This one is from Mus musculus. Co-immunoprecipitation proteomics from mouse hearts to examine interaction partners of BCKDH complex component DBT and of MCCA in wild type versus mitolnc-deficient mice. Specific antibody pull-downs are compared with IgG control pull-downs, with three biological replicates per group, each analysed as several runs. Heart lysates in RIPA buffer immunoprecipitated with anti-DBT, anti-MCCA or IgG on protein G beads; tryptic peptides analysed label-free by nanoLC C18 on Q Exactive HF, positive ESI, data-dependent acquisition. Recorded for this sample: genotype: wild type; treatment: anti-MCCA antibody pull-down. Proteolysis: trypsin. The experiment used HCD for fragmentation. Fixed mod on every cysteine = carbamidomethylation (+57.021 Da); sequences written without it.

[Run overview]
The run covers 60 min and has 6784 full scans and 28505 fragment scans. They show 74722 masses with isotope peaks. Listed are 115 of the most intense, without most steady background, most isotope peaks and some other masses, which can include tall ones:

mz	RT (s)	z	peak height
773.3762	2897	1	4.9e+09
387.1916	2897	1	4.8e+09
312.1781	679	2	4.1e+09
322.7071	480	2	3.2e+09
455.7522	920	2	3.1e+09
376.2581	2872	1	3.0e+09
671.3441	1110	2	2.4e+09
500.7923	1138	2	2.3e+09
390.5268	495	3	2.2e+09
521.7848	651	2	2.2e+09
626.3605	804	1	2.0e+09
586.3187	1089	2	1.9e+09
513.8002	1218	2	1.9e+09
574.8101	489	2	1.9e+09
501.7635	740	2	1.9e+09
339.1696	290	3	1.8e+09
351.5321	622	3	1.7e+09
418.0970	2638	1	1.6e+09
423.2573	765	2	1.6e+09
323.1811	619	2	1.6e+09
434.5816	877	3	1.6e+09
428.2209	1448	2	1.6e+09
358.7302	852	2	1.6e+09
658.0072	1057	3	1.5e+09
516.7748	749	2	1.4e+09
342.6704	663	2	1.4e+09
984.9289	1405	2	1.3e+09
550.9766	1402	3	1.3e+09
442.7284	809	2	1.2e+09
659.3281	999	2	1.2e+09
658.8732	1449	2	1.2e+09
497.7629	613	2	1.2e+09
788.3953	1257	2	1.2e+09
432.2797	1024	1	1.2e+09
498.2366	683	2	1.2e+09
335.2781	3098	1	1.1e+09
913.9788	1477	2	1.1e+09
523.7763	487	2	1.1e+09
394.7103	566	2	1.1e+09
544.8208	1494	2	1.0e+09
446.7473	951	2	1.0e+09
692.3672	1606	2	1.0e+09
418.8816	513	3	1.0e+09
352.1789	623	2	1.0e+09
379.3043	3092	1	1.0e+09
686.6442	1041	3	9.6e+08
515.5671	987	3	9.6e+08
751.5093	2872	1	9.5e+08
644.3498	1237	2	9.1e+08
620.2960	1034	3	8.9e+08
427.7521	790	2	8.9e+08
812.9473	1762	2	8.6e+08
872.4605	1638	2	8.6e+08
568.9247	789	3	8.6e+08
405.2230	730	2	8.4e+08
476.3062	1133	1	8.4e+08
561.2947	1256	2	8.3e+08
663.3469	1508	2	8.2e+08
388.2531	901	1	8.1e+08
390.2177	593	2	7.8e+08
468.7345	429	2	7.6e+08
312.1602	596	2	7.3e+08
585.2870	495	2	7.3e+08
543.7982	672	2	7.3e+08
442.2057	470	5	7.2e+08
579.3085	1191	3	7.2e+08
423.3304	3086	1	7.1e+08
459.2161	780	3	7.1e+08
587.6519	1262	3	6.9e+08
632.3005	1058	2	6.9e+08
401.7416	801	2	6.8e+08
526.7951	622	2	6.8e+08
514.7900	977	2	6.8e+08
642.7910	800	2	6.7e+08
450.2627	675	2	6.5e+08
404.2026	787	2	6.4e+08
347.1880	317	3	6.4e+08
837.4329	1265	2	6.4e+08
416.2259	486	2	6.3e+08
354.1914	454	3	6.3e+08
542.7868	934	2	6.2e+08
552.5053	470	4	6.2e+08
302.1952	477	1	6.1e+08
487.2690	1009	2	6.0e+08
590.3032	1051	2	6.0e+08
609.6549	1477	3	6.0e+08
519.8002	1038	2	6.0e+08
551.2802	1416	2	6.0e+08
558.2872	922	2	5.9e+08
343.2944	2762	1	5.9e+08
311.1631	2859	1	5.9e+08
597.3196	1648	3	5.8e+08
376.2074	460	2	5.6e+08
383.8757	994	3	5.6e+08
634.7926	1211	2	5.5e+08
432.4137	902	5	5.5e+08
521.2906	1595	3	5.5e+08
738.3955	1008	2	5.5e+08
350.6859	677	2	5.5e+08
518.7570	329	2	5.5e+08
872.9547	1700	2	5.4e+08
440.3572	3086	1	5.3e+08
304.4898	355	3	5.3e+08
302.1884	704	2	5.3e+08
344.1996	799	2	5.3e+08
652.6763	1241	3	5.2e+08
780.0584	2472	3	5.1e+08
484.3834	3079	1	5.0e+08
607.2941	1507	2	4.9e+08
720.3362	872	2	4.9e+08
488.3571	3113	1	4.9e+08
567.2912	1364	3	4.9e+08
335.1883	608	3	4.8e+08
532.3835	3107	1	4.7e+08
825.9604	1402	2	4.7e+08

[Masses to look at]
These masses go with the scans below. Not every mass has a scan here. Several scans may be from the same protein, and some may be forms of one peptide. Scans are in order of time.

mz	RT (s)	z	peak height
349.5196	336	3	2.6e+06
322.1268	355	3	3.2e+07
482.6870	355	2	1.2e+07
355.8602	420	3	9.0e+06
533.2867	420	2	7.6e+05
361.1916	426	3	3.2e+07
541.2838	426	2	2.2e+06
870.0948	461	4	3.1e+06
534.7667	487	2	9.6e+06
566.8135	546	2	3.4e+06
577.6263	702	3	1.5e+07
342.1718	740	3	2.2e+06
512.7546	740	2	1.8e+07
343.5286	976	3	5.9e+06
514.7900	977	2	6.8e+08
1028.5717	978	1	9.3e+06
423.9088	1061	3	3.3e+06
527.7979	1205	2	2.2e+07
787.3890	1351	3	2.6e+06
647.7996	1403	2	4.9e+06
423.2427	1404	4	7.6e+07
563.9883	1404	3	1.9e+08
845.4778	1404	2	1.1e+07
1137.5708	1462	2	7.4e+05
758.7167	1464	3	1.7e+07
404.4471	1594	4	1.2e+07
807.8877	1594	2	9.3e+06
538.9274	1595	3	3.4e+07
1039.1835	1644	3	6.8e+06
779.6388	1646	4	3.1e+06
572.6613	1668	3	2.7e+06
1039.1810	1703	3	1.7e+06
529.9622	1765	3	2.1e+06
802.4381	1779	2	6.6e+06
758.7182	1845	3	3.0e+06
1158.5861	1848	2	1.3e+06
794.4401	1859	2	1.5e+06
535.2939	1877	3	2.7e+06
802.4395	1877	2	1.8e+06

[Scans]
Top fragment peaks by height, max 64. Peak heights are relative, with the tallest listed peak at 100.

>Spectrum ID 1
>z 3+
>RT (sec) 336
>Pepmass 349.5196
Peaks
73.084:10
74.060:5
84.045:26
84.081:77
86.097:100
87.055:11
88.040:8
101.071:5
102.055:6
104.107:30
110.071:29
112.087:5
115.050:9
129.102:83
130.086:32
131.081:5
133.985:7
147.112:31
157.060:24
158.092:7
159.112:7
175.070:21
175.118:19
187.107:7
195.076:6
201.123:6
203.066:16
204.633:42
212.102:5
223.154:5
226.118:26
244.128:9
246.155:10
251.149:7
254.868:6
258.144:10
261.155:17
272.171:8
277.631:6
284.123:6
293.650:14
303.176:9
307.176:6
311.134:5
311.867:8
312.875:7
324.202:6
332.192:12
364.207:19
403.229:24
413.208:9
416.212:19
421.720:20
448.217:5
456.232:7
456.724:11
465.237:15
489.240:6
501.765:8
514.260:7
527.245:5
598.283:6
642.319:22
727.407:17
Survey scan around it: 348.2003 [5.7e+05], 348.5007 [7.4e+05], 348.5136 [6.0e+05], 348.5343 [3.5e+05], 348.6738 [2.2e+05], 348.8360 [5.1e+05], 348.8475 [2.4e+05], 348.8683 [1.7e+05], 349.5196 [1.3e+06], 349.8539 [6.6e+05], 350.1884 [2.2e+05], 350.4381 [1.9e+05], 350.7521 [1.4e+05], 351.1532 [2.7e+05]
Leading candidate: VSDLTQAANK (98%)
Fragment matches:
74.060: y(1)++
84.045: imm. Q-NH3
84.081: imm. K-NH3
86.097: imm. L/I
87.055: imm. N
88.040: imm. D
101.071: imm. Q
129.102: y(1)-H2O+
130.086: y(1)-NH3+
131.081: y(2)++
147.112: y(1)+
159.112: a(2)+
187.107: b(2)+
244.128: y(2)-NH3+
261.155: y(2)+
284.123: b(3)-H2O+
332.192: y(3)+
364.207: y(7)-H2O++
403.229: y(4)+
421.720: y(8)-H2O++
465.237: y(9)-H2O++
514.260: y(5)-NH3+
727.407: y(7)-H2O+

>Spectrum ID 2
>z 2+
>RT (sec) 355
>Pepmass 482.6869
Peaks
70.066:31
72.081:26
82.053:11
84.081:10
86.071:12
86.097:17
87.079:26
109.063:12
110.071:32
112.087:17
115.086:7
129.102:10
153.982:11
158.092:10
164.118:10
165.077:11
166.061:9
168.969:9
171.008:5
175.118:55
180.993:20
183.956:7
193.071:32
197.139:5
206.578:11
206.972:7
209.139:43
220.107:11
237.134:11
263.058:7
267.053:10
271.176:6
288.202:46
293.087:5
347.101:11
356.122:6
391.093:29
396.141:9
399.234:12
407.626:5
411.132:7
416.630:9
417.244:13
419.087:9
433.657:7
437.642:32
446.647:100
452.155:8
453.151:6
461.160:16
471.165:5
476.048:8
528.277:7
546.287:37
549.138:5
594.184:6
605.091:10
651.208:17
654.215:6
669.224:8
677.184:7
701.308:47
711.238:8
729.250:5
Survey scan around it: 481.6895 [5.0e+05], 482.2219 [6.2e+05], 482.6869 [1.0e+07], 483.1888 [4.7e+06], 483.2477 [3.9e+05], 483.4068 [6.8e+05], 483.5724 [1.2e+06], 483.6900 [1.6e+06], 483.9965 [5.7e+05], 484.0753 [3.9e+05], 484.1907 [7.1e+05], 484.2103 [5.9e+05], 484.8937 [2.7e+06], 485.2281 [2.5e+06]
Leading candidate: VHEEEIR plus an iron(III) ion in place of three protons (+52.911 Da), site not determined (90%)
Fragment matches:
72.081: imm. V
86.097: imm. L/I
110.071: imm. H
112.087: imm. R-NH3
158.092: y(1)-NH3+
175.118: y(1)+
209.139: a(2)+
237.134: b(2)+
271.176: y(2)-NH3+
288.202: y(2)+
391.093: a(3)+
399.234: y(3)-H2O+
417.244: y(3)+
419.087: b(3)+
528.277: y(4)-H2O+
546.287: y(4)+

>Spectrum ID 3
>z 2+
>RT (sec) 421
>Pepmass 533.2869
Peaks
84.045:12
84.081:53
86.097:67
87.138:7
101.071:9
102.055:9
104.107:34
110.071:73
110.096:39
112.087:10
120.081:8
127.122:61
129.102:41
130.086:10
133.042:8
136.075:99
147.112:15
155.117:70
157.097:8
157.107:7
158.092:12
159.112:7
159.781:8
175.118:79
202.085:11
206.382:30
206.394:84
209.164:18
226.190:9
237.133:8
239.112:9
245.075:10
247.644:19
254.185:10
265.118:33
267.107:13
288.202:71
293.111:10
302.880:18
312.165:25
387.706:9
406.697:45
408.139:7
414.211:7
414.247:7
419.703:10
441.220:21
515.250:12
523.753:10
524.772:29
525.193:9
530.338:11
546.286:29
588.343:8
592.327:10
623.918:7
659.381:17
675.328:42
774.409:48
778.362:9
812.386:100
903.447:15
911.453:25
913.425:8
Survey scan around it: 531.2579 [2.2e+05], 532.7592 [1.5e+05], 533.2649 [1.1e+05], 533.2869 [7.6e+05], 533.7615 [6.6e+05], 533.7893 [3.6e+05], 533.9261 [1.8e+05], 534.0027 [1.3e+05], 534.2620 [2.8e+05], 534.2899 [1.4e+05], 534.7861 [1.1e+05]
Relative to scan 2, this peptide measures about 101.20 Da heavier. The peaks in common include scan 2's y(1)+, y(2)+ and y(4)+.
Leading candidate: [Delta:H(2)C(2)]-KVHEEEIR (85%); or something else (15%)
Fragment matches:
84.045: imm. E-H2O
84.081: imm. K-NH3
86.097: imm. L/I
102.055: imm. E
110.071: imm. H
112.087: imm. R-NH3
127.122: a(1)+
155.117: b(1)+
157.107: y(1)-H2O+
158.092: y(1)-NH3+
175.118: y(1)+
226.190: a(2)+
237.133: int VH
239.112: int HE-CO
254.185: b(2)+
267.107: int HE
288.202: y(2)+
406.697: y(6)++
524.772: parent-NH3++
525.193: int HEEE
546.286: y(4)+
675.328: y(5)+
778.362: b(6)+
812.386: y(6)+
911.453: y(7)+

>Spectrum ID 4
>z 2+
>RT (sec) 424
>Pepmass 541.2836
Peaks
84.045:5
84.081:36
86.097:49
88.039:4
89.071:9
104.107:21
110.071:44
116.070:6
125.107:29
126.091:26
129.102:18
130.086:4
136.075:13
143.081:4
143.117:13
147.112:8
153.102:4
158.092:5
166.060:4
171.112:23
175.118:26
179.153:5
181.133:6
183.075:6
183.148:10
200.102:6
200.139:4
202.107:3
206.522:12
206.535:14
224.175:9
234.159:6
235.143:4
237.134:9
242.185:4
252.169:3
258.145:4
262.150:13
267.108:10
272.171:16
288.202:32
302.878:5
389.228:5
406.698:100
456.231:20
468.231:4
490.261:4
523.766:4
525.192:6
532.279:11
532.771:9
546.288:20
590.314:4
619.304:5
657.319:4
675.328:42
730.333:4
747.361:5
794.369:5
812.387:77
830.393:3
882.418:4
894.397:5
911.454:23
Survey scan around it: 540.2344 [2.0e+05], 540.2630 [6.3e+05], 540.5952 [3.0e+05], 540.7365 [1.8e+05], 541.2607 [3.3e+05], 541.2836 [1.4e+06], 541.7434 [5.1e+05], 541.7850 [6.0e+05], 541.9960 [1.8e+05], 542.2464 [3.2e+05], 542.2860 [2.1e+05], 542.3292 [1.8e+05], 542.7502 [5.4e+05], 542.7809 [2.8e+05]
Compared with scan 3, this peptide measures about 15.99 Da heavier. Recurring here: scan 3's y(1)+, y(2)+, y(4)+, y(5)+, y(6)+, y(6)++ and y(7)+. Shifted by that mass: that scan's b(1)+ to 171.112, b(6)+ to 794.369.
Leading candidate: [Acetyl]-KVHEEEIR (85%); or K[Acetyl]VHEEEIR (5%)
These differ only in where the modification sits.
Fragment matches, assuming the first:
84.045: imm. E-H2O
84.081: imm. K-NH3
86.097: imm. L/I
110.071: imm. H
143.117: a(1)+
158.092: y(1)-NH3+
171.112: b(1)+
175.118: y(1)+
237.134: int VH
242.185: a(2)+
252.169: b(2)-H2O+
267.108: int HE
288.202: y(2)+
389.228: b(3)-H2O+
406.698: y(6)++
456.231: y(7)++
525.192: int HEEE
532.279: parent-H2O++
532.771: parent-NH3++
546.288: y(4)+
657.319: y(5)-H2O+
675.328: y(5)+
794.369: b(6)+
812.387: y(6)+
911.454: y(7)+

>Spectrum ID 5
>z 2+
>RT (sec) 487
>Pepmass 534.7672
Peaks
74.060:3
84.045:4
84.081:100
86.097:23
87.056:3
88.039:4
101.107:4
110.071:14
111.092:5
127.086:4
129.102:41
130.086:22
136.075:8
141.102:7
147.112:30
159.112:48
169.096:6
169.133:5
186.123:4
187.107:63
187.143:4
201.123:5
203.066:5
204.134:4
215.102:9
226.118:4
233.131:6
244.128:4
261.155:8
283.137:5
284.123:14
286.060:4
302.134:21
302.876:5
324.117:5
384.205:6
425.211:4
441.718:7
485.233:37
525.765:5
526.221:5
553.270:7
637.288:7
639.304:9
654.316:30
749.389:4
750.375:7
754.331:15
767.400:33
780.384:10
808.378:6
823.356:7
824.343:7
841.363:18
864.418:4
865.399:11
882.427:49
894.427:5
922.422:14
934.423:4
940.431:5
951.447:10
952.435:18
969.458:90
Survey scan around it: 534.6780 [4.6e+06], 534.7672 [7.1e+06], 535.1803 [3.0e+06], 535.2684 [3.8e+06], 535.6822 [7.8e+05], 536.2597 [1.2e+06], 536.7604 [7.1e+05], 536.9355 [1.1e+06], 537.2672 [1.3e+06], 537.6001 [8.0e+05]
Leading candidate: unknown

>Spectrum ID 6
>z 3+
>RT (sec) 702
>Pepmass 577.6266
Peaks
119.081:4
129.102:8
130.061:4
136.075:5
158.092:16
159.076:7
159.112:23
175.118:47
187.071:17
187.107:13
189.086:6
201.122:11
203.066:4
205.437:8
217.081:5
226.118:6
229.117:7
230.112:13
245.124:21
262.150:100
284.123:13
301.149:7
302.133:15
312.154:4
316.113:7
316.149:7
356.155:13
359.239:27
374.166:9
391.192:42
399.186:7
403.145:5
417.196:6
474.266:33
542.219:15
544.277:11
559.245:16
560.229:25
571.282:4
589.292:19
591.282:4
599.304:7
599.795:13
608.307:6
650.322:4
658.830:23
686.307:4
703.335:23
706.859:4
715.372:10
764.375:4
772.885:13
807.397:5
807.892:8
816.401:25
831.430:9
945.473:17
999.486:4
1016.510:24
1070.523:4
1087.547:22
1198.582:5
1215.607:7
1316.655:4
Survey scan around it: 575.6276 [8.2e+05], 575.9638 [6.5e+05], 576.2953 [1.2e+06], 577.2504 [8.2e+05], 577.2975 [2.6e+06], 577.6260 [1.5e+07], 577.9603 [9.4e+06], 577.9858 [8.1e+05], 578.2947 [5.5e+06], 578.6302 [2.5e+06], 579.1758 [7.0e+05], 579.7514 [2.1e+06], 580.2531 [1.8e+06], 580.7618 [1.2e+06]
Against scan 1, the neutral mass is about 684.32 Da heavier. The peaks in common include scan 1's b(2)+. Moved by the same mass: that scan's y(1)+ to 831.430 (y(7)+ here), y(2)+ to 945.473 (y(8)+ here), y(3)+ to 1016.510 (y(9)+ here), y(4)+ to 1087.547 (y(10)+ here).
Leading candidate: VSDLTQAANKNN[Deamidated]DALR (95%)
Fragment matches:
158.092: y(1)-NH3+
159.076: int DA-CO
159.112: a(2)+
175.118: y(1)+
187.071: int DA
187.107: b(2)+
201.122: int DL-CO
203.066: int SD
229.117: int DL
230.112: int TQ
284.123: b(3)-H2O+
301.149: int TQA
302.133: b(3)+
316.149: int SDL
359.239: y(3)+
417.196: int SDLT
474.266: y(4)+
544.277: y(10)++
571.282: y(5)-H2O+
589.292: y(5)+
599.304: y(11)-H2O++
599.795: y(11)-NH3++
608.307: y(11)++
650.322: y(12)-NH3++
658.830: y(12)++
686.307: y(6)-NH3+
703.335: y(6)+
706.859: y(13)-NH3++
764.375: y(14)-NH3++
772.885: y(14)++
807.397: y(15)-H2O++
807.892: y(15)-NH3++
816.401: y(15)++
831.430: y(7)+
945.473: y(8)+
999.486: y(9)-NH3+
1016.510: y(9)+
1070.523: y(10)-NH3+
1087.547: y(10)+
1198.582: y(11)-NH3+
1215.607: y(11)+
1316.655: y(12)+

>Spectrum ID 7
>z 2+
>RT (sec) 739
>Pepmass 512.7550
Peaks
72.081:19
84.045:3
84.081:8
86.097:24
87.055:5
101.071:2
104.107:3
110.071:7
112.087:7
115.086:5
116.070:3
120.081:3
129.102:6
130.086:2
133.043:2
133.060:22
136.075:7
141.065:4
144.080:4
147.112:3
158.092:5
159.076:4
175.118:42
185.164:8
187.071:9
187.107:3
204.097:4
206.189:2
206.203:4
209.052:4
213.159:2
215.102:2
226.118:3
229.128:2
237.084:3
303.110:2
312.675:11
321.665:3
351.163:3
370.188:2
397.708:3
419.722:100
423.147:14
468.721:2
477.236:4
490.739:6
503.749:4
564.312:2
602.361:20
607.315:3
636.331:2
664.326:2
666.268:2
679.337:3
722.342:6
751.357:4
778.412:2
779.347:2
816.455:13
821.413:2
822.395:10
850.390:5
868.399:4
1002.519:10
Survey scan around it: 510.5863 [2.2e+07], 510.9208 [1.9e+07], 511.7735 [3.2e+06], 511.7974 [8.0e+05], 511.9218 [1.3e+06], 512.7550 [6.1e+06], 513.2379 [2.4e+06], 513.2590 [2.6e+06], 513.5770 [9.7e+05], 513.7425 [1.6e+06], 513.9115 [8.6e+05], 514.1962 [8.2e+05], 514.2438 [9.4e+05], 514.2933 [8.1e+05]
Leading candidate: ADVDAATLAR with a sodium ion in place of a proton (+21.982 Da); the site is not settled (90%)
Fragment matches:
72.081: imm. V
86.097: imm. L/I
112.087: imm. R-NH3
158.092: y(1)-NH3+
175.118: y(1)+
209.052: b(2)+
229.128: y(2)-NH3+
423.147: b(4)+
468.721: y(9)-NH3++
477.236: y(9)++
503.749: parent-H2O++
602.361: y(6)+
666.268: b(7)+
751.357: a(8)+
779.347: b(8)+
816.455: y(8)+
822.395: a(9)+
850.390: b(9)+

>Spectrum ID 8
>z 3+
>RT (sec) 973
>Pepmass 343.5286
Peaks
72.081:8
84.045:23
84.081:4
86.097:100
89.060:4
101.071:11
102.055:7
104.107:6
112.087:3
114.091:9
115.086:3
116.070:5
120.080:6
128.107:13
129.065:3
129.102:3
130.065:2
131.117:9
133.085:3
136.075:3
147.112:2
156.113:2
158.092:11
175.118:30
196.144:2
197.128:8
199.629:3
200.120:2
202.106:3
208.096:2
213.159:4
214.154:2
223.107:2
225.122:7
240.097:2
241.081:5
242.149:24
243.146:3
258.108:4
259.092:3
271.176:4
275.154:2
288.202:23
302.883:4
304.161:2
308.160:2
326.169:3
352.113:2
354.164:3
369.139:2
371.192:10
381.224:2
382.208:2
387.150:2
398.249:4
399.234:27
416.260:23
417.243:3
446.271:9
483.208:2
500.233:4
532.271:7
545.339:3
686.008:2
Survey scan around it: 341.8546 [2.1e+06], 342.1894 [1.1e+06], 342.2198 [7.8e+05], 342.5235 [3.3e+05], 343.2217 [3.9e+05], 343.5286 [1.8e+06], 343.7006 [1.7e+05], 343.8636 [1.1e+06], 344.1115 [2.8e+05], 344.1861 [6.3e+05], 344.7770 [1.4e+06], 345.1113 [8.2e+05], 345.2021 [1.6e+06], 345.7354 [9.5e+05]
Leading candidate: LQEEIQLR (99%)
Fragment matches:
84.045: imm. E-H2O
86.097: imm. L/I
101.071: imm. Q
102.055: imm. E
112.087: imm. R-NH3
158.092: y(1)-NH3+
175.118: y(1)+
200.120: y(3)-NH3++
214.154: a(2)+
225.122: b(2)-NH3+
240.097: int QE-H2O
241.081: int EE-H2O
242.149: b(2)+
258.108: int QE
259.092: int EE
271.176: y(2)-NH3+
288.202: y(2)+
354.164: b(3)-NH3+
369.139: int QEE-H2O
371.192: b(3)+
387.150: int QEE
398.249: y(3)-H2O+
399.234: y(3)-NH3+
416.260: y(3)+
483.208: b(4)-NH3+
500.233: b(4)+

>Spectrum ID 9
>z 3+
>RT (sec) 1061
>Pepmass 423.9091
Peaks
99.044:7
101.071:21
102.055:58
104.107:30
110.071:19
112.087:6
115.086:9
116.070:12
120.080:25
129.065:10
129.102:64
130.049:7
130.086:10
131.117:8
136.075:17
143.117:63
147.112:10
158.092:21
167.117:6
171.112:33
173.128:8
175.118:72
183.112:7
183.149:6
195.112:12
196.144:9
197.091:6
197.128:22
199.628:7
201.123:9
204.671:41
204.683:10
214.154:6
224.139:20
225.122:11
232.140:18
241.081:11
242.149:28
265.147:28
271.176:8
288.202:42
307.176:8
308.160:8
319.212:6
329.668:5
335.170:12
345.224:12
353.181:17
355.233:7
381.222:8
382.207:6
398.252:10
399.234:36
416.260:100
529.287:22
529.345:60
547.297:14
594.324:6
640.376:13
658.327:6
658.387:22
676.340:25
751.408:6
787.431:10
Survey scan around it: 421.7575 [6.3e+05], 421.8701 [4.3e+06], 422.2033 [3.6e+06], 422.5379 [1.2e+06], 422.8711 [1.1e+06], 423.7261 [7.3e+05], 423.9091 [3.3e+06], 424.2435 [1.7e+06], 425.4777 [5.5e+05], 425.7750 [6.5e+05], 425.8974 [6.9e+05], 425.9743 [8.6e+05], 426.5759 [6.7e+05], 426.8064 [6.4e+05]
Against scan 8, this peptide measures about 241.14 Da heavier. The peaks in common include that scan's y(1)+, y(2)+ and y(3)+.
Leading candidate: [Acetyl]-AKLQEEIQLR (80%); or AK[Acetyl]LQEEIQLR (10%)
These differ only in where the modification sits.
Fragment matches, assuming the first:
101.071: imm. Q
102.055: imm. E
112.087: imm. R-NH3
158.092: y(1)-NH3+
175.118: y(1)+
214.154: a(2)+
224.139: b(2)-H2O+
225.122: b(2)-NH3+
242.149: b(2)+
271.176: y(2)-NH3+
288.202: y(2)+
355.233: b(3)+
398.252: y(3)-H2O+
399.234: y(3)-NH3+
416.260: y(3)+
529.345: y(4)+
594.324: b(5)-H2O+
640.376: y(5)-H2O+
658.387: y(5)+
787.431: y(6)+

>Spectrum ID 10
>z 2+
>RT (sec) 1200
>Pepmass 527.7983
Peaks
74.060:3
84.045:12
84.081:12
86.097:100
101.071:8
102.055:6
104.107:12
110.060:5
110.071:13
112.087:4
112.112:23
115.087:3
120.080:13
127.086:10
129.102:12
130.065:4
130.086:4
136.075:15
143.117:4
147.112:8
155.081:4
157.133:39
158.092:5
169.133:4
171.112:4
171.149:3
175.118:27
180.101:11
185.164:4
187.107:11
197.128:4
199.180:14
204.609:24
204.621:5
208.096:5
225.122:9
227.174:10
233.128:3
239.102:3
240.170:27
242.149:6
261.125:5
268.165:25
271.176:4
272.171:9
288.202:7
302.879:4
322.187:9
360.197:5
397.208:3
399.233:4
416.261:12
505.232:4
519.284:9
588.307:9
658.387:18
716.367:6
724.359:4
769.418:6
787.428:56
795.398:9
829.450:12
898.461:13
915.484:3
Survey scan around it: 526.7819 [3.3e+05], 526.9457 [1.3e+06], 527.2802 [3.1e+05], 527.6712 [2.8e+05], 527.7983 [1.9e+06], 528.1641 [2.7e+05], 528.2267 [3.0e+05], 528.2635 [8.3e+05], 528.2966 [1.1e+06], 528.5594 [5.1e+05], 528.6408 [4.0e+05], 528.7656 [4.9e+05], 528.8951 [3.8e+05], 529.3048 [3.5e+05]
Compared with scan 8, the neutral mass is about 26.02 Da heavier. The peaks in common include scan 8's y(1)+, y(2)+ and y(3)+. Moved by the same mass: scan 8's b(2)+ to 268.165, b(3)+ to 397.208.
Leading candidate: [Delta:H(2)C(2)]-LQEEIQLR (90%)
Fragment matches:
84.045: imm. E-H2O
86.097: imm. L/I
101.071: imm. Q
102.055: imm. E
112.087: imm. R-NH3
112.112: a(1)+
158.092: y(1)-NH3+
175.118: y(1)+
240.170: a(2)+
242.149: int IQ
268.165: b(2)+
271.176: y(2)-NH3+
288.202: y(2)+
397.208: b(3)+
399.233: y(3)-NH3+
416.261: y(3)+
519.284: parent-NH3++
658.387: y(5)+
769.418: y(6)-H2O+
787.428: y(6)+
898.461: y(7)-NH3+
915.484: y(7)+

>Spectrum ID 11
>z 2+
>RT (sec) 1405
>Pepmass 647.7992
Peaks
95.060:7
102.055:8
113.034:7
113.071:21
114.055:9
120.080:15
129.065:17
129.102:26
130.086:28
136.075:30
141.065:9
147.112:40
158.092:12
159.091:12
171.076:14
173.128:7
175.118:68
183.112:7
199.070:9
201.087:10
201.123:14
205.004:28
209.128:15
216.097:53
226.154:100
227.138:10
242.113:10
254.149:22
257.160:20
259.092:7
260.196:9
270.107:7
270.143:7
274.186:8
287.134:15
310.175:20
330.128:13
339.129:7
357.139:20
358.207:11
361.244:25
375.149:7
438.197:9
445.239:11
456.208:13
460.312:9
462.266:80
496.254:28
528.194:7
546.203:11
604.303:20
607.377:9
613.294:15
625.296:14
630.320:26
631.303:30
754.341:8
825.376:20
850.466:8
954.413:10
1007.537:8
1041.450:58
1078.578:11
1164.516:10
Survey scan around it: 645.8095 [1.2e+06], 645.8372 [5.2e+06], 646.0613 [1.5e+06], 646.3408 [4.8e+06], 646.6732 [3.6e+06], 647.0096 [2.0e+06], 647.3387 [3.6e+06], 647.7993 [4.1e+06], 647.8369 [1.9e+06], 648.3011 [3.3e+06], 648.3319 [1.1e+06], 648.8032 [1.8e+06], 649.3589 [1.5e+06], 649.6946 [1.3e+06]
Leading candidate: [Delta:H(2)C(2)]-NISEAEEWYK (85%); or something else (15%)
Fragment matches:
102.055: imm. E
113.071: a(1)+
129.102: y(1)-H2O+
130.086: y(1)-NH3+
136.075: imm. Y
141.065: b(1)+
147.112: y(1)+
159.091: imm. W
226.154: a(2)+
254.149: b(2)+
310.175: y(2)+
330.128: int EAE
496.254: y(3)+
625.296: y(4)+
754.341: y(5)+
825.376: y(6)+
954.413: y(7)+
1041.450: y(8)+

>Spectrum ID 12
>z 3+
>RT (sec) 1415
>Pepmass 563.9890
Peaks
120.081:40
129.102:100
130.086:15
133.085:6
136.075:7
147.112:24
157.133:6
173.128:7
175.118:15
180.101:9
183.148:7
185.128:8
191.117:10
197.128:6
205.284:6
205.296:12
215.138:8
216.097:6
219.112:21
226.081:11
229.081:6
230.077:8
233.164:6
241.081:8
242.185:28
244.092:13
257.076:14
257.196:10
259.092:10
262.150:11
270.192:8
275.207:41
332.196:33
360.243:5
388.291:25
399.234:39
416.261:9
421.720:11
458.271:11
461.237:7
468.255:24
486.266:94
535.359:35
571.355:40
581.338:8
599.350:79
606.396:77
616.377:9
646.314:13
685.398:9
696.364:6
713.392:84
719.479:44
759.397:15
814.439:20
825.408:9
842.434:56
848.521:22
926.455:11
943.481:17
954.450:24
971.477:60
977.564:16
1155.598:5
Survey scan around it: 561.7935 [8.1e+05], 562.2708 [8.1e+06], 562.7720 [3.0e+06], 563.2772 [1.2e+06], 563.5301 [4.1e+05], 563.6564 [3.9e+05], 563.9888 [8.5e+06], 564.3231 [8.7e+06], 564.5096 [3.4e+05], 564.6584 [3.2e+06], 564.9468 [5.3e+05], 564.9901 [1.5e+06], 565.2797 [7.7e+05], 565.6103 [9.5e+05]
Leading candidate: RIESLNEEIAFLKK (99%)
Fragment matches:
120.081: imm. F
129.102: y(1)-H2O+
130.086: y(1)-NH3+
147.112: y(1)+
157.133: int IA-CO
185.128: int IA
191.117: b(3)-H2O++
216.097: int NE-CO
219.112: int AF
226.081: int NE-H2O
241.081: int EE-H2O
242.185: int LK
244.092: int NE
257.196: y(2)-H2O+
259.092: int EE
270.192: b(2)+
275.207: y(2)+
332.196: int IAF
360.243: y(6)++
388.291: y(3)+
399.234: b(3)+
421.720: b(7)++
458.271: a(4)+
461.237: int EIAF
468.255: b(4)-H2O+
486.266: b(4)+
535.359: y(4)+
571.355: a(5)+
581.338: b(5)-H2O+
599.350: b(5)+
606.396: y(5)+
685.398: a(6)+
696.364: b(6)-NH3+
713.392: b(6)+
719.479: y(6)+
814.439: a(7)+
825.408: b(7)-NH3+
842.434: b(7)+
848.521: y(7)+
943.481: a(8)+
954.450: b(8)-NH3+
971.477: b(8)+
977.564: y(8)+
1155.598: b(10)+

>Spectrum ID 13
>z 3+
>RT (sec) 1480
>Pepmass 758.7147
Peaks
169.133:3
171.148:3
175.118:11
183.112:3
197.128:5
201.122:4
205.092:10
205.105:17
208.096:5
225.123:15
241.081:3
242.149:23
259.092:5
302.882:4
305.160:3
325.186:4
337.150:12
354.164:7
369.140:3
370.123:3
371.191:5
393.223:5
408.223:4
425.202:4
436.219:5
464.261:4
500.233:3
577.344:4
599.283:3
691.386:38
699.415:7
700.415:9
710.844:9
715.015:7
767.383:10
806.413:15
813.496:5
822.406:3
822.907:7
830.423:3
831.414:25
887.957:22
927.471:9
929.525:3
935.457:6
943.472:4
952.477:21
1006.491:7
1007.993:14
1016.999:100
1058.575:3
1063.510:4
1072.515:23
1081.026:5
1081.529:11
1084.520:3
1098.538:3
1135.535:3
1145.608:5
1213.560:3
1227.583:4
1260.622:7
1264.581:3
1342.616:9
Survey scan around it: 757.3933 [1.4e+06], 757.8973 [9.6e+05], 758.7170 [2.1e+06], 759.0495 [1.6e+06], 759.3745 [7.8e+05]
Relative to scan 8, the neutral mass is about 1245.56 Da heavier. Recurring here: scan 8's b(2)+, b(3)+, b(4)+ and y(1)+.
Leading candidate: LQEEIQLREEAEN[Deamidated]NLAAFR (95%)
Fragment matches:
175.118: y(1)+
225.123: b(2)-NH3+
241.081: int EE-H2O
242.149: b(2)+
259.092: int EE
305.160: y(2)-NH3+
354.164: b(3)-NH3+
371.191: b(3)+
393.223: y(3)+
464.261: y(4)+
500.233: b(4)+
577.344: y(5)+
691.386: y(6)+
710.844: y(12)++
767.383: y(13)++
806.413: y(7)+
822.406: y(14)-H2O++
822.907: y(14)-NH3++
831.414: y(14)++
887.957: y(15)++
935.457: y(8)+
943.472: y(16)-H2O++
952.477: y(16)++
1006.491: y(9)+
1007.993: y(17)-H2O++
1016.999: y(17)++
1072.515: y(18)-NH3++
1081.026: y(18)++
1081.529: y(18)++ isotope
1135.535: y(10)+
1264.581: y(11)+

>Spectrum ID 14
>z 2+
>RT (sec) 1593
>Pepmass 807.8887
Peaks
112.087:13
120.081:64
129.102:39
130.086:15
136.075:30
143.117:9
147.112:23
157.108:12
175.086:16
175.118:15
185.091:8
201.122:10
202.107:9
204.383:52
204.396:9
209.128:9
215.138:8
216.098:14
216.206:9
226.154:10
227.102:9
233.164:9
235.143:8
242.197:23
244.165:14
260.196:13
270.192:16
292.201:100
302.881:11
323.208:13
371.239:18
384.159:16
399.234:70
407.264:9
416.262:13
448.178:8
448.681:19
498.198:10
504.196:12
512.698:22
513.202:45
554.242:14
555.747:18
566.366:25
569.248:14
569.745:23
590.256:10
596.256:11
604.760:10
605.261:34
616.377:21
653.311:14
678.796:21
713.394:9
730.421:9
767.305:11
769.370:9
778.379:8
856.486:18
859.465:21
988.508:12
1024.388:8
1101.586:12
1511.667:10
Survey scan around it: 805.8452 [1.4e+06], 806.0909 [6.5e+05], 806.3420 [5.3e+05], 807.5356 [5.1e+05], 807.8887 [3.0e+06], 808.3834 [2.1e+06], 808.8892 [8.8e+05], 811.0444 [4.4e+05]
Against scan 12, this peptide measures about 75.18 Da lighter. Recurring here: scan 12's b(2)+, b(3)+, b(6)+ and y(1)+.
Leading candidate: RIESLNEEIAFLK + an iron(III) ion in place of three protons (+52.911 Da) (site open) (90%)
Fragment matches:
112.087: imm. R-NH3
120.081: imm. F
129.102: y(1)-H2O+
130.086: y(1)-NH3+
147.112: y(1)+
242.197: a(2)+
260.196: y(2)+
270.192: b(2)+
371.239: a(3)+
399.234: b(3)+
407.264: y(3)+
512.698: b(8)++
604.760: b(10)++
713.394: b(6)+
1024.388: b(8)+

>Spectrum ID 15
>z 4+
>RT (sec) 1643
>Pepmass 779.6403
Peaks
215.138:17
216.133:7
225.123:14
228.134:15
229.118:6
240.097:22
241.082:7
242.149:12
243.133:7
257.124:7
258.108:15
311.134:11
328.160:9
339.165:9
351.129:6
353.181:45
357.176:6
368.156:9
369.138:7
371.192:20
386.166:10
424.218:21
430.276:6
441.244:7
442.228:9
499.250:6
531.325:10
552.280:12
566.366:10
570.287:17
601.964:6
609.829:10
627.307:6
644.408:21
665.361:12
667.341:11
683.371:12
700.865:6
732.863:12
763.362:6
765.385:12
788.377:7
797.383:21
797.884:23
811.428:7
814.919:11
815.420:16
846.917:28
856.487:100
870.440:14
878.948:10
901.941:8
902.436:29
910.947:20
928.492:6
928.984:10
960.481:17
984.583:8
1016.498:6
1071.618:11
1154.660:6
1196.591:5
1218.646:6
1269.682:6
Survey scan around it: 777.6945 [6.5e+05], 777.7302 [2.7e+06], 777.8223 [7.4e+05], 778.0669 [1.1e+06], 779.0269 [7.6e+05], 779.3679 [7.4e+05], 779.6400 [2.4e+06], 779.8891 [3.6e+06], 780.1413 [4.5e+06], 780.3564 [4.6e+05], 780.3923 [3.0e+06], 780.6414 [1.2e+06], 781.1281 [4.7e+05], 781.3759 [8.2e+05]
Leading candidate: ELQAQLQEQQVQVEMDM[Oxidation]SKPDLTAALR (99%)
Fragment matches:
215.138: a(2)+
216.133: int SK
225.123: b(2)-H2O+
228.134: int QV
229.118: int VE
240.097: int QE-H2O
242.149: int LQ
243.133: b(2)+
257.124: int QQ
258.108: int QE
328.160: int QAQ
339.165: int QVE-H2O
353.181: b(3)-H2O+
357.176: int QVE
368.156: int QEQ-H2O
371.192: b(3)+
386.166: int QEQ
424.218: b(4)-H2O+
430.276: y(4)+
441.244: int LQAQ
442.228: b(4)+
499.250: int QLQE
531.325: y(5)+
552.280: b(5)-H2O+
570.287: b(5)+
609.829: y(11)++
644.408: y(6)+
665.361: b(6)-H2O+
667.341: y(12)++
683.371: b(6)+
700.865: y(13)-CH4SO++
732.863: y(13)++
765.385: y(14)-CH4SO++
788.377: y(14)-H2O++
797.383: y(14)++
797.884: y(14)++ isotope
811.428: b(7)+
814.919: y(15)-CH4SO++
815.420: y(15)-CH4SO++ isotope
846.917: y(15)++
856.487: y(8)+
878.948: y(16)-CH4SO++
901.941: y(16)-H2O++
902.436: y(16)-NH3++
910.947: y(16)++
960.481: y(17)++
984.583: y(9)+
1071.618: y(10)+
1196.591: b(10)+
1218.646: y(11)+
1269.682: y(12)-CH4SO+

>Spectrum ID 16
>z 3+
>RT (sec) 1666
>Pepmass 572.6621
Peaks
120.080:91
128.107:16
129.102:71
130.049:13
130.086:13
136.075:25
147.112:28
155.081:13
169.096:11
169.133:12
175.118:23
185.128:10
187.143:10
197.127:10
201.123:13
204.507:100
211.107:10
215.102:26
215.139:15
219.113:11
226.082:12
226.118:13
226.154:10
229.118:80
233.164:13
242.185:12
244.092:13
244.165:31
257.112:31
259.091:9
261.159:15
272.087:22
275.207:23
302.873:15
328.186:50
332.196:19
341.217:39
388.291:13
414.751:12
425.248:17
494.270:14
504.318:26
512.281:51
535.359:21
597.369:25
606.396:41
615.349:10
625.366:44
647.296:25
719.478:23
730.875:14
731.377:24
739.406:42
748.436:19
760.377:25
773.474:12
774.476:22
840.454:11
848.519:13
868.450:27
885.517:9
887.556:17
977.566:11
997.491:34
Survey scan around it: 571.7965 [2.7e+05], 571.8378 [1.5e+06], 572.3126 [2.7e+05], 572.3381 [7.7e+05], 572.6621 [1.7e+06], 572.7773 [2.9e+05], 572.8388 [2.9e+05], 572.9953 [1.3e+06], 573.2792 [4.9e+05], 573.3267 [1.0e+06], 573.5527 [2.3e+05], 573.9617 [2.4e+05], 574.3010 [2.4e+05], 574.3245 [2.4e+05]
Compared with scan 12, the neutral mass is about 26.02 Da heavier. Recurring here: scan 12's y(1)+, y(2)+, y(3)+, y(4)+, y(5)+, y(6)+, y(7)+ and y(8)+. Moved by the same mass: that scan's b(3)+ to 425.248, b(4)+ to 512.281, b(5)+ to 625.366, b(6)+ to 739.406, b(7)+ to 868.450.
Leading candidate: [Delta:H(2)C(2)]-RIESLNEEIAFLKK (85%); or something else (15%)
Fragment matches:
120.080: imm. F
129.102: y(1)-H2O+
130.086: y(1)-NH3+
147.112: y(1)+
275.207: y(2)+
332.196: int IAF
388.291: y(3)+
425.248: b(3)+
494.270: b(4)-H2O+
512.281: b(4)+
535.359: y(4)+
597.369: a(5)+
606.396: y(5)+
625.366: b(5)+
719.478: y(6)+
739.406: b(6)+
840.454: a(7)+
848.519: y(7)+
868.450: b(7)+
977.566: y(8)+
997.491: b(8)+

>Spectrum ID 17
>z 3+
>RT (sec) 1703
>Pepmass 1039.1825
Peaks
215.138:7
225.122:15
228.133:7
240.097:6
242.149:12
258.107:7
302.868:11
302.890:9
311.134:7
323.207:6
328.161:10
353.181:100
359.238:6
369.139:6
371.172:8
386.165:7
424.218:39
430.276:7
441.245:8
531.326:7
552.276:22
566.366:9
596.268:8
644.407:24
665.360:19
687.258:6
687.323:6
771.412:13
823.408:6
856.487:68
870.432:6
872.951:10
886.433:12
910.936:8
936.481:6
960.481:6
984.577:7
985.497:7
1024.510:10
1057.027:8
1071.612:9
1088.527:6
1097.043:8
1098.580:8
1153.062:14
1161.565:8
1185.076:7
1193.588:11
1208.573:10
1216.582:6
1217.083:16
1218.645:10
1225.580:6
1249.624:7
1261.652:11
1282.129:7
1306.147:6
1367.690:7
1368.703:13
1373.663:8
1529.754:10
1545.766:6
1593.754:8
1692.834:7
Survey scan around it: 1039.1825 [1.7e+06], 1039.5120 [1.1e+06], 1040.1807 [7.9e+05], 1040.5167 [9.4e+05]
The same neutral mass as scan 15, in a different charge state. The peaks in common include that scan's y(5)+, y(6)+, y(8)+, y(9)+, y(10)+, y(11)+, y(16)++ and y(17)++.
Leading candidate: ELQAQLQEQQVQVEMDM[Oxidation]SKPDLTAALR (95%)
Fragment matches:
215.138: a(2)+
225.122: b(2)-H2O+
228.133: int QV
240.097: int QE-H2O
242.149: int LQ
258.107: int QE
328.161: int QAQ
353.181: b(3)-H2O+
359.238: y(3)+
386.165: int QEQ
424.218: b(4)-H2O+
430.276: y(4)+
441.245: int LQAQ
531.326: y(5)+
552.276: b(5)-H2O+
644.407: y(6)+
665.360: b(6)-H2O+
856.487: y(8)+
910.936: y(16)++
960.481: y(17)++
984.577: y(9)+
1024.510: y(18)++
1071.612: y(10)+
1088.527: y(19)++
1153.062: y(20)++
1208.573: y(21)-NH3++
1217.083: y(21)++
1218.645: y(11)+
1529.754: y(14)-CH4SO+
1593.754: y(14)+
1692.834: y(15)+

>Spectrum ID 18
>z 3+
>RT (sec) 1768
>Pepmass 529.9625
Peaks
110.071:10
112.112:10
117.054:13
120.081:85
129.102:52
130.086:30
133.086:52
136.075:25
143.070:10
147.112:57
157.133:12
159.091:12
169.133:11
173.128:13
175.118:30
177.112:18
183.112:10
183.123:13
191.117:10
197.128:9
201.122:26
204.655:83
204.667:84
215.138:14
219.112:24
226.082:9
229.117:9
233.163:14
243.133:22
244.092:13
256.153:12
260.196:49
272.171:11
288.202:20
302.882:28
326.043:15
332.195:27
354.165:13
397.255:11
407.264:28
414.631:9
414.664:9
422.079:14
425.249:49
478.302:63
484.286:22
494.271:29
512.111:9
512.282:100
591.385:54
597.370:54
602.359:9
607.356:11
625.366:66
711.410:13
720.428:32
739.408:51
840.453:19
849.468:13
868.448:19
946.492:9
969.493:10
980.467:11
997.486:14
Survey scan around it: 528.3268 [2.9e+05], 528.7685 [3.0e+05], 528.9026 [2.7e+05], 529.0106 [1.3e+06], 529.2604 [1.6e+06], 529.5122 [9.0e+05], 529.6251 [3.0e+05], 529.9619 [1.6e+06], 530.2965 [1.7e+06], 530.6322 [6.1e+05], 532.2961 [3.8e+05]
Compared with scan 16, the neutral mass is about 128.10 Da lighter. The peaks in common include that scan's b(3)+, b(4)+, b(5)+, b(6)+, b(7)+, b(8)+ and y(1)+. Shifted by that mass: that scan's y(3)+ to 260.196 (y(2)+ here), y(4)+ to 407.264 (y(3)+ here), y(5)+ to 478.302 (y(4)+ here), y(6)+ to 591.385 (y(5)+ here), y(7)+ to 720.428 (y(6)+ here).
Leading candidate: [Delta:H(2)C(2)]-RIESLNEEIAFLK (90%)
Fragment matches:
120.081: imm. F
129.102: y(1)-H2O+
130.086: y(1)-NH3+
147.112: y(1)+
173.128: int SL-CO
183.112: int SL-H2O
183.123: b(1)+
191.117: int AF-CO
201.122: int SL
215.138: int IE-CO
219.112: int AF
226.082: int NE-H2O
243.133: int IE
244.092: int NE
260.196: y(2)+
332.195: int IAF
397.255: a(3)+
407.264: y(3)+
425.249: b(3)+
478.302: y(4)+
484.286: a(4)+
494.271: b(4)-H2O+
512.282: b(4)+
591.385: y(5)+
597.370: a(5)+
607.356: b(5)-H2O+
625.366: b(5)+
711.410: a(6)+
720.428: y(6)+
739.408: b(6)+
840.453: a(7)+
849.468: y(7)+
868.448: b(7)+
946.492: y(8)-NH3+
969.493: a(8)+
980.467: b(8)-NH3+
997.486: b(8)+

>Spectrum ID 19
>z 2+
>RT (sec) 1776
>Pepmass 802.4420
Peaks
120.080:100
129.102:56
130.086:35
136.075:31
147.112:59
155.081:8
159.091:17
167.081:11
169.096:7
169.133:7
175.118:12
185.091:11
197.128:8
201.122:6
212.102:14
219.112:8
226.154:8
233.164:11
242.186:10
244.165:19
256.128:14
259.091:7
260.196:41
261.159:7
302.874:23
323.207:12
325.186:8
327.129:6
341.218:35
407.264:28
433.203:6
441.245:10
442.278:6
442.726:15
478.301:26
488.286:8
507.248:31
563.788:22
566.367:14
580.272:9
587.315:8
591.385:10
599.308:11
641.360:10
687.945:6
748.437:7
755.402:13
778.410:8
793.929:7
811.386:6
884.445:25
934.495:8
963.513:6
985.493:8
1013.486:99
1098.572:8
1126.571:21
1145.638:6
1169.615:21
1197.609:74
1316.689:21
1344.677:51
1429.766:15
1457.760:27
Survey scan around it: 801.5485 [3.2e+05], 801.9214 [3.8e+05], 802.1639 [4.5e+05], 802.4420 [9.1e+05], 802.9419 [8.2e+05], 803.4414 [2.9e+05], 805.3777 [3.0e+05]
Leading candidate: [Acetyl]-RIESLNEEIAFLK (30%); or something else (70%)
Fragment matches:
120.080: imm. F
129.102: y(1)-H2O+
130.086: y(1)-NH3+
147.112: y(1)+
201.122: int SL
219.112: int AF
233.164: int FL-CO
242.186: y(2)-H2O+
259.091: int EE
260.196: y(2)+
261.159: int FL
407.264: y(3)+
441.245: b(3)+
442.726: b(7)++
478.301: y(4)+
507.248: b(8)++
563.788: b(9)++
591.385: y(5)+
599.308: b(10)++
641.360: b(5)+
755.402: b(6)+
793.929: parent-NH3++
884.445: b(7)+
963.513: y(8)+
985.493: a(8)+
1013.486: b(8)+
1098.572: a(9)+
1126.571: b(9)+
1169.615: a(10)+
1197.609: b(10)+
1316.689: a(11)+
1344.677: b(11)+
1429.766: a(12)+
1457.760: b(12)+

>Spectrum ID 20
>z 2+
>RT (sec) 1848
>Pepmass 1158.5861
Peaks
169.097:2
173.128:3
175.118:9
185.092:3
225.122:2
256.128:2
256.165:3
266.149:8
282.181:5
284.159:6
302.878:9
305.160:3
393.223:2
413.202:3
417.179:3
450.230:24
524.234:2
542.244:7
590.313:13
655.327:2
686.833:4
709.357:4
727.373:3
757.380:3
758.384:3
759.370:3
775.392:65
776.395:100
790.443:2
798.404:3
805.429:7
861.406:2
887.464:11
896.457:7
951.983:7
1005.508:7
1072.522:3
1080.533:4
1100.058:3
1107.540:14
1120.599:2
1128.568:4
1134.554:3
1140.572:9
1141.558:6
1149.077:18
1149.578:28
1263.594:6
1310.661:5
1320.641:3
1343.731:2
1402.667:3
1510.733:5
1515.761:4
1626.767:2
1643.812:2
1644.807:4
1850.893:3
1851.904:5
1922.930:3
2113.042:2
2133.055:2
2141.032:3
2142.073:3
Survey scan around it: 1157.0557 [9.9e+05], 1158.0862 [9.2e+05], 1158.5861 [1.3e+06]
Leading candidate: [Carbamyl]-LQEEIQLREEAENNLAAFR (90%)
Fragment matches:
175.118: y(1)+
256.165: int LAA
305.160: y(2)-NH3+
393.223: y(3)+
758.384: y(13)-NH3++
805.429: y(7)+
861.406: b(14)-H2O++
887.464: y(15)++
951.983: y(16)++
1005.508: y(9)+
1080.533: y(18)++
1134.554: y(10)+
1149.578: parent-H2O++
1263.594: y(11)+
1402.667: y(12)-NH3+
1515.761: y(13)-NH3+
1643.812: y(14)-NH3+
1644.807: y(14)-NH3+ isotope

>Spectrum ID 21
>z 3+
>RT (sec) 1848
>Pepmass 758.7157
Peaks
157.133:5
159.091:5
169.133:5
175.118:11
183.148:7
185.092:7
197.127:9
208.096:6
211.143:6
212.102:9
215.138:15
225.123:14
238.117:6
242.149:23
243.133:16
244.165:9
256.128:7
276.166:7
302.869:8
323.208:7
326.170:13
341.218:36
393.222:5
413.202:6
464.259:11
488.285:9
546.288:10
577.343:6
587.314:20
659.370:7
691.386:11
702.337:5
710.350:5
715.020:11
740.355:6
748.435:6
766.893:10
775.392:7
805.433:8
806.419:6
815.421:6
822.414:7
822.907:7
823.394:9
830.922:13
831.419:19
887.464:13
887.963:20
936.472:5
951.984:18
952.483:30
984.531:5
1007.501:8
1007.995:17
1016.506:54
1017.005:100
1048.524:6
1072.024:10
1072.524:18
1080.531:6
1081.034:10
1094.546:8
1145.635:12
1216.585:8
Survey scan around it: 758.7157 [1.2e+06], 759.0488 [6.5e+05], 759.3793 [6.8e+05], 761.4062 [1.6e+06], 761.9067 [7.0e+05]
Leading candidate: LQEEIQLREEAENNLAAFR picked at isotope +1 (50%); or LQ[Deamidated]EEIQLREEAENNLAAFR (25%); or LQEEIQ[Deamidated]LREEAENNLAAFR (10%); or something else (15%)
Fragment matches, assuming the first:
175.118: y(1)+
225.123: b(2)-NH3+
242.149: b(2)+
393.222: y(3)+
464.259: y(4)+
577.343: y(5)+
691.386: y(6)+
710.350: y(12)++
766.893: y(13)++
805.433: y(7)+
822.414: y(14)-NH3++
830.922: y(14)++
831.419: y(14)++ isotope
887.464: y(15)++
887.963: y(15)++ isotope
951.984: y(16)++
952.483: y(16)++ isotope
1007.501: y(17)-H2O++
1007.995: y(17)-NH3++
1016.506: y(17)++
1017.005: y(17)++ isotope
1072.024: y(18)-NH3++
1072.524: y(18)-NH3++ isotope
1080.531: y(18)++
1081.034: y(18)++ isotope

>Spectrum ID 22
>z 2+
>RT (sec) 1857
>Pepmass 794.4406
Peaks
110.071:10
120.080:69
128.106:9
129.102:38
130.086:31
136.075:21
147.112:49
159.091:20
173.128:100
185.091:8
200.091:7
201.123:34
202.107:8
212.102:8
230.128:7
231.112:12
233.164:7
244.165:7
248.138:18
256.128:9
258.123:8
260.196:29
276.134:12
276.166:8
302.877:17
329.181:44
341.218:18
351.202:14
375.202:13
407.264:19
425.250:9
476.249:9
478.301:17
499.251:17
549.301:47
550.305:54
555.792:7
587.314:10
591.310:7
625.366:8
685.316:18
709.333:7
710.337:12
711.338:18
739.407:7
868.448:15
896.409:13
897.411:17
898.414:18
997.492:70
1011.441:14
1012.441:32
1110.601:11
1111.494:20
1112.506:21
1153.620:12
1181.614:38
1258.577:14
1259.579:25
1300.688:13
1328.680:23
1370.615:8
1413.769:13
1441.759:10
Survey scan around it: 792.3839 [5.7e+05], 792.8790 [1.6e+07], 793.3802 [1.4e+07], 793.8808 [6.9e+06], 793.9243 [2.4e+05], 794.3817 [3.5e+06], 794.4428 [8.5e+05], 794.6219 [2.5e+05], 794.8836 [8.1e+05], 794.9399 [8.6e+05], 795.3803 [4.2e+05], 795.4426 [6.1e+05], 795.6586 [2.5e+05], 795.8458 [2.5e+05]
Leading candidate: [Delta:H(2)C(2)]-RIESLNEEIAFLK (30%); or something else (70%)
Fragment matches:
120.080: imm. F
129.102: y(1)-H2O+
130.086: y(1)-NH3+
147.112: y(1)+
260.196: y(2)+
407.264: y(3)+
425.250: b(3)+
478.301: y(4)+
499.251: b(8)++
555.792: b(9)++
591.310: b(10)++
625.366: b(5)+
739.407: b(6)+
868.448: b(7)+
997.492: b(8)+
1153.620: a(10)+
1181.614: b(10)+
1300.688: a(11)+
1328.680: b(11)+
1413.769: a(12)+
1441.759: b(12)+

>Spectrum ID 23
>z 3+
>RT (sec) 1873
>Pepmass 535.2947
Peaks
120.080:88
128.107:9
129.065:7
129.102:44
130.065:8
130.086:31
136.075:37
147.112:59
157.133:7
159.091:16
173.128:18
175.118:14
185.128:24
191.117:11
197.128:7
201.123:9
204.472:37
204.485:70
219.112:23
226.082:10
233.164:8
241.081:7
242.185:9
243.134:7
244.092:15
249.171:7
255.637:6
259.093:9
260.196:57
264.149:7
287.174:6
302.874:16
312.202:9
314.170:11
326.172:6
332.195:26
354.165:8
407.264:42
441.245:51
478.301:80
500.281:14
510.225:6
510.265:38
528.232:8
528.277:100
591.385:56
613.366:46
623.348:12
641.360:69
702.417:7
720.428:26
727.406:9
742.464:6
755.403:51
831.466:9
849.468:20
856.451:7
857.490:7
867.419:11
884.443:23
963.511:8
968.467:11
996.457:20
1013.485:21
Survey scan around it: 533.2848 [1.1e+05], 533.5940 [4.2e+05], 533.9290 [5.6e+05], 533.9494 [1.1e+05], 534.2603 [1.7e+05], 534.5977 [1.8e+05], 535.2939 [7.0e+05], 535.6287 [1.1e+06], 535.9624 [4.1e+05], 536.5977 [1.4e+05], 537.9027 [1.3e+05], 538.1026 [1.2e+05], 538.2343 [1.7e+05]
Compared with scan 14, the neutral mass is about 10.90 Da lighter. Shared peaks include scan 14's y(1)+, y(2)+ and y(3)+. Shifted by that mass: that scan's b(8)+ to 1013.485.
Leading candidate: [Acetyl]-RIESLNEEIAFLK (85%); or something else (15%)
Fragment matches:
120.080: imm. F
129.102: y(1)-H2O+
130.086: y(1)-NH3+
147.112: y(1)+
157.133: int IA-CO
173.128: int SL-CO
185.128: int IA
191.117: int AF-CO
201.123: int SL
219.112: int AF
226.082: int NE-H2O
241.081: int EE-H2O
242.185: y(2)-H2O+
243.134: int IE
244.092: int NE
255.637: b(4)-H2O++
259.093: int EE
260.196: y(2)+
312.202: b(2)+
314.170: int EIA
332.195: int IAF
407.264: y(3)+
441.245: b(3)+
478.301: y(4)+
500.281: a(4)+
510.265: b(4)-H2O+
528.277: b(4)+
591.385: y(5)+
613.366: a(5)+
623.348: b(5)-H2O+
641.360: b(5)+
702.417: y(6)-H2O+
720.428: y(6)+
727.406: a(6)+
755.403: b(6)+
831.466: y(7)-H2O+
849.468: y(7)+
856.451: a(7)+
867.419: b(7)-NH3+
884.443: b(7)+
963.511: y(8)+
996.457: b(8)-NH3+
1013.485: b(8)+

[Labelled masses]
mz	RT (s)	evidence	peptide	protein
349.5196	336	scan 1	VSDLTQAANK	Des
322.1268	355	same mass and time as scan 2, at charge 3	VHEEEIR and an iron(III) ion in place of three protons (+52.911 Da), position not fixed by the fragments	Des
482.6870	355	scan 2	VHEEEIR + an iron(III) ion in place of three protons (+52.911 Da) (site open)	Des
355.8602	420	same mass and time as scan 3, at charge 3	[Delta:H(2)C(2)]-KVHEEEIR	Des
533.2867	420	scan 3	[Delta:H(2)C(2)]-KVHEEEIR	Des
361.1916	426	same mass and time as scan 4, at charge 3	[Acetyl]-KVHEEEIR (site uncertain)	Des
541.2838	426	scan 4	[Acetyl]-KVHEEEIR (site uncertain)	Des
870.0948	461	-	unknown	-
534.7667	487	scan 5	unknown	-
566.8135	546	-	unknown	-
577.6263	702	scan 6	VSDLTQAANKNN[Deamidated]DALR	Des
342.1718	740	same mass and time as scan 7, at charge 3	ADVDAATLAR with a sodium ion in place of a proton (+21.982 Da) (unlocalised)	Des
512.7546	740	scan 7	ADVDAATLAR with a sodium ion in place of a proton (+21.982 Da); the site is not settled	Des
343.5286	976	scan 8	LQEEIQLR	Des
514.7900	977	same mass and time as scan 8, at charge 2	LQEEIQLR	Des
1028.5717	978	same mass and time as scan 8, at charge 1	LQEEIQLR	Des
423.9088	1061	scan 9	[Acetyl]-AKLQEEIQLR (site uncertain)	Des
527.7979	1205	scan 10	[Delta:H(2)C(2)]-LQEEIQLR	Des
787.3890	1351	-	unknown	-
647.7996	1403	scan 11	[Delta:H(2)C(2)]-NISEAEEWYK	Des
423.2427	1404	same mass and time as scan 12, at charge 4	RIESLNEEIAFLKK	Des
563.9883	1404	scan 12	RIESLNEEIAFLKK	Des
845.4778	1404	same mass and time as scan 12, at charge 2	RIESLNEEIAFLKK	Des
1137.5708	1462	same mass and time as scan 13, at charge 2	LQEEIQLREEAEN[Deamidated]NLAAFR	Des
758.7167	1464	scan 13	LQEEIQLREEAEN[Deamidated]NLAAFR	Des
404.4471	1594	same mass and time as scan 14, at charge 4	RIESLNEEIAFLK plus an iron(III) ion in place of three protons (+52.911 Da), site not determined	Des
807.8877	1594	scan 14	RIESLNEEIAFLK, carrying an iron(III) ion in place of three protons (+52.911 Da) at an undetermined site	Des
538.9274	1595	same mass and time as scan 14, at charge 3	RIESLNEEIAFLK plus an iron(III) ion in place of three protons (+52.911 Da), site not determined	Des
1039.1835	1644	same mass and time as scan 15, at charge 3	ELQAQLQEQQVQVEMDM[Oxidation]SKPDLTAALR	Des
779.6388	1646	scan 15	ELQAQLQEQQVQVEMDM[Oxidation]SKPDLTAALR	Des
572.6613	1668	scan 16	[Delta:H(2)C(2)]-RIESLNEEIAFLKK	Des
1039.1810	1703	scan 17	ELQAQLQEQQVQVEMDM[Oxidation]SKPDLTAALR	Des
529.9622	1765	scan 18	[Delta:H(2)C(2)]-RIESLNEEIAFLK	Des
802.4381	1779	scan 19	[Acetyl]-RIESLNEEIAFLK (only a guess)	Des, if the peptide is right
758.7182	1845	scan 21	LQEEIQLREEAENNLAAFR picked at isotope +1 (modification uncertain)	Des
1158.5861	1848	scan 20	[Carbamyl]-LQEEIQLREEAENNLAAFR	Des
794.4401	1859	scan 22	[Delta:H(2)C(2)]-RIESLNEEIAFLK (only a guess)	Des, if the peptide is right
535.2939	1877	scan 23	[Acetyl]-RIESLNEEIAFLK	Des
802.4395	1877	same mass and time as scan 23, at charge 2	[Acetyl]-RIESLNEEIAFLK	Des

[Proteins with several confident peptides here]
- Scans 1, 2, 3, 4, 6, 7, 8, 9, 10, 11, 12, 13, 14, 15, 16, 17, 18, 20, 21 and 23: 12 peptides of Desmin (Des, P31001). These scans cover residues 191-221, 227-274, 287-296 and 299-314 of its 469 residues. Scans 19 and 22 may belong here too.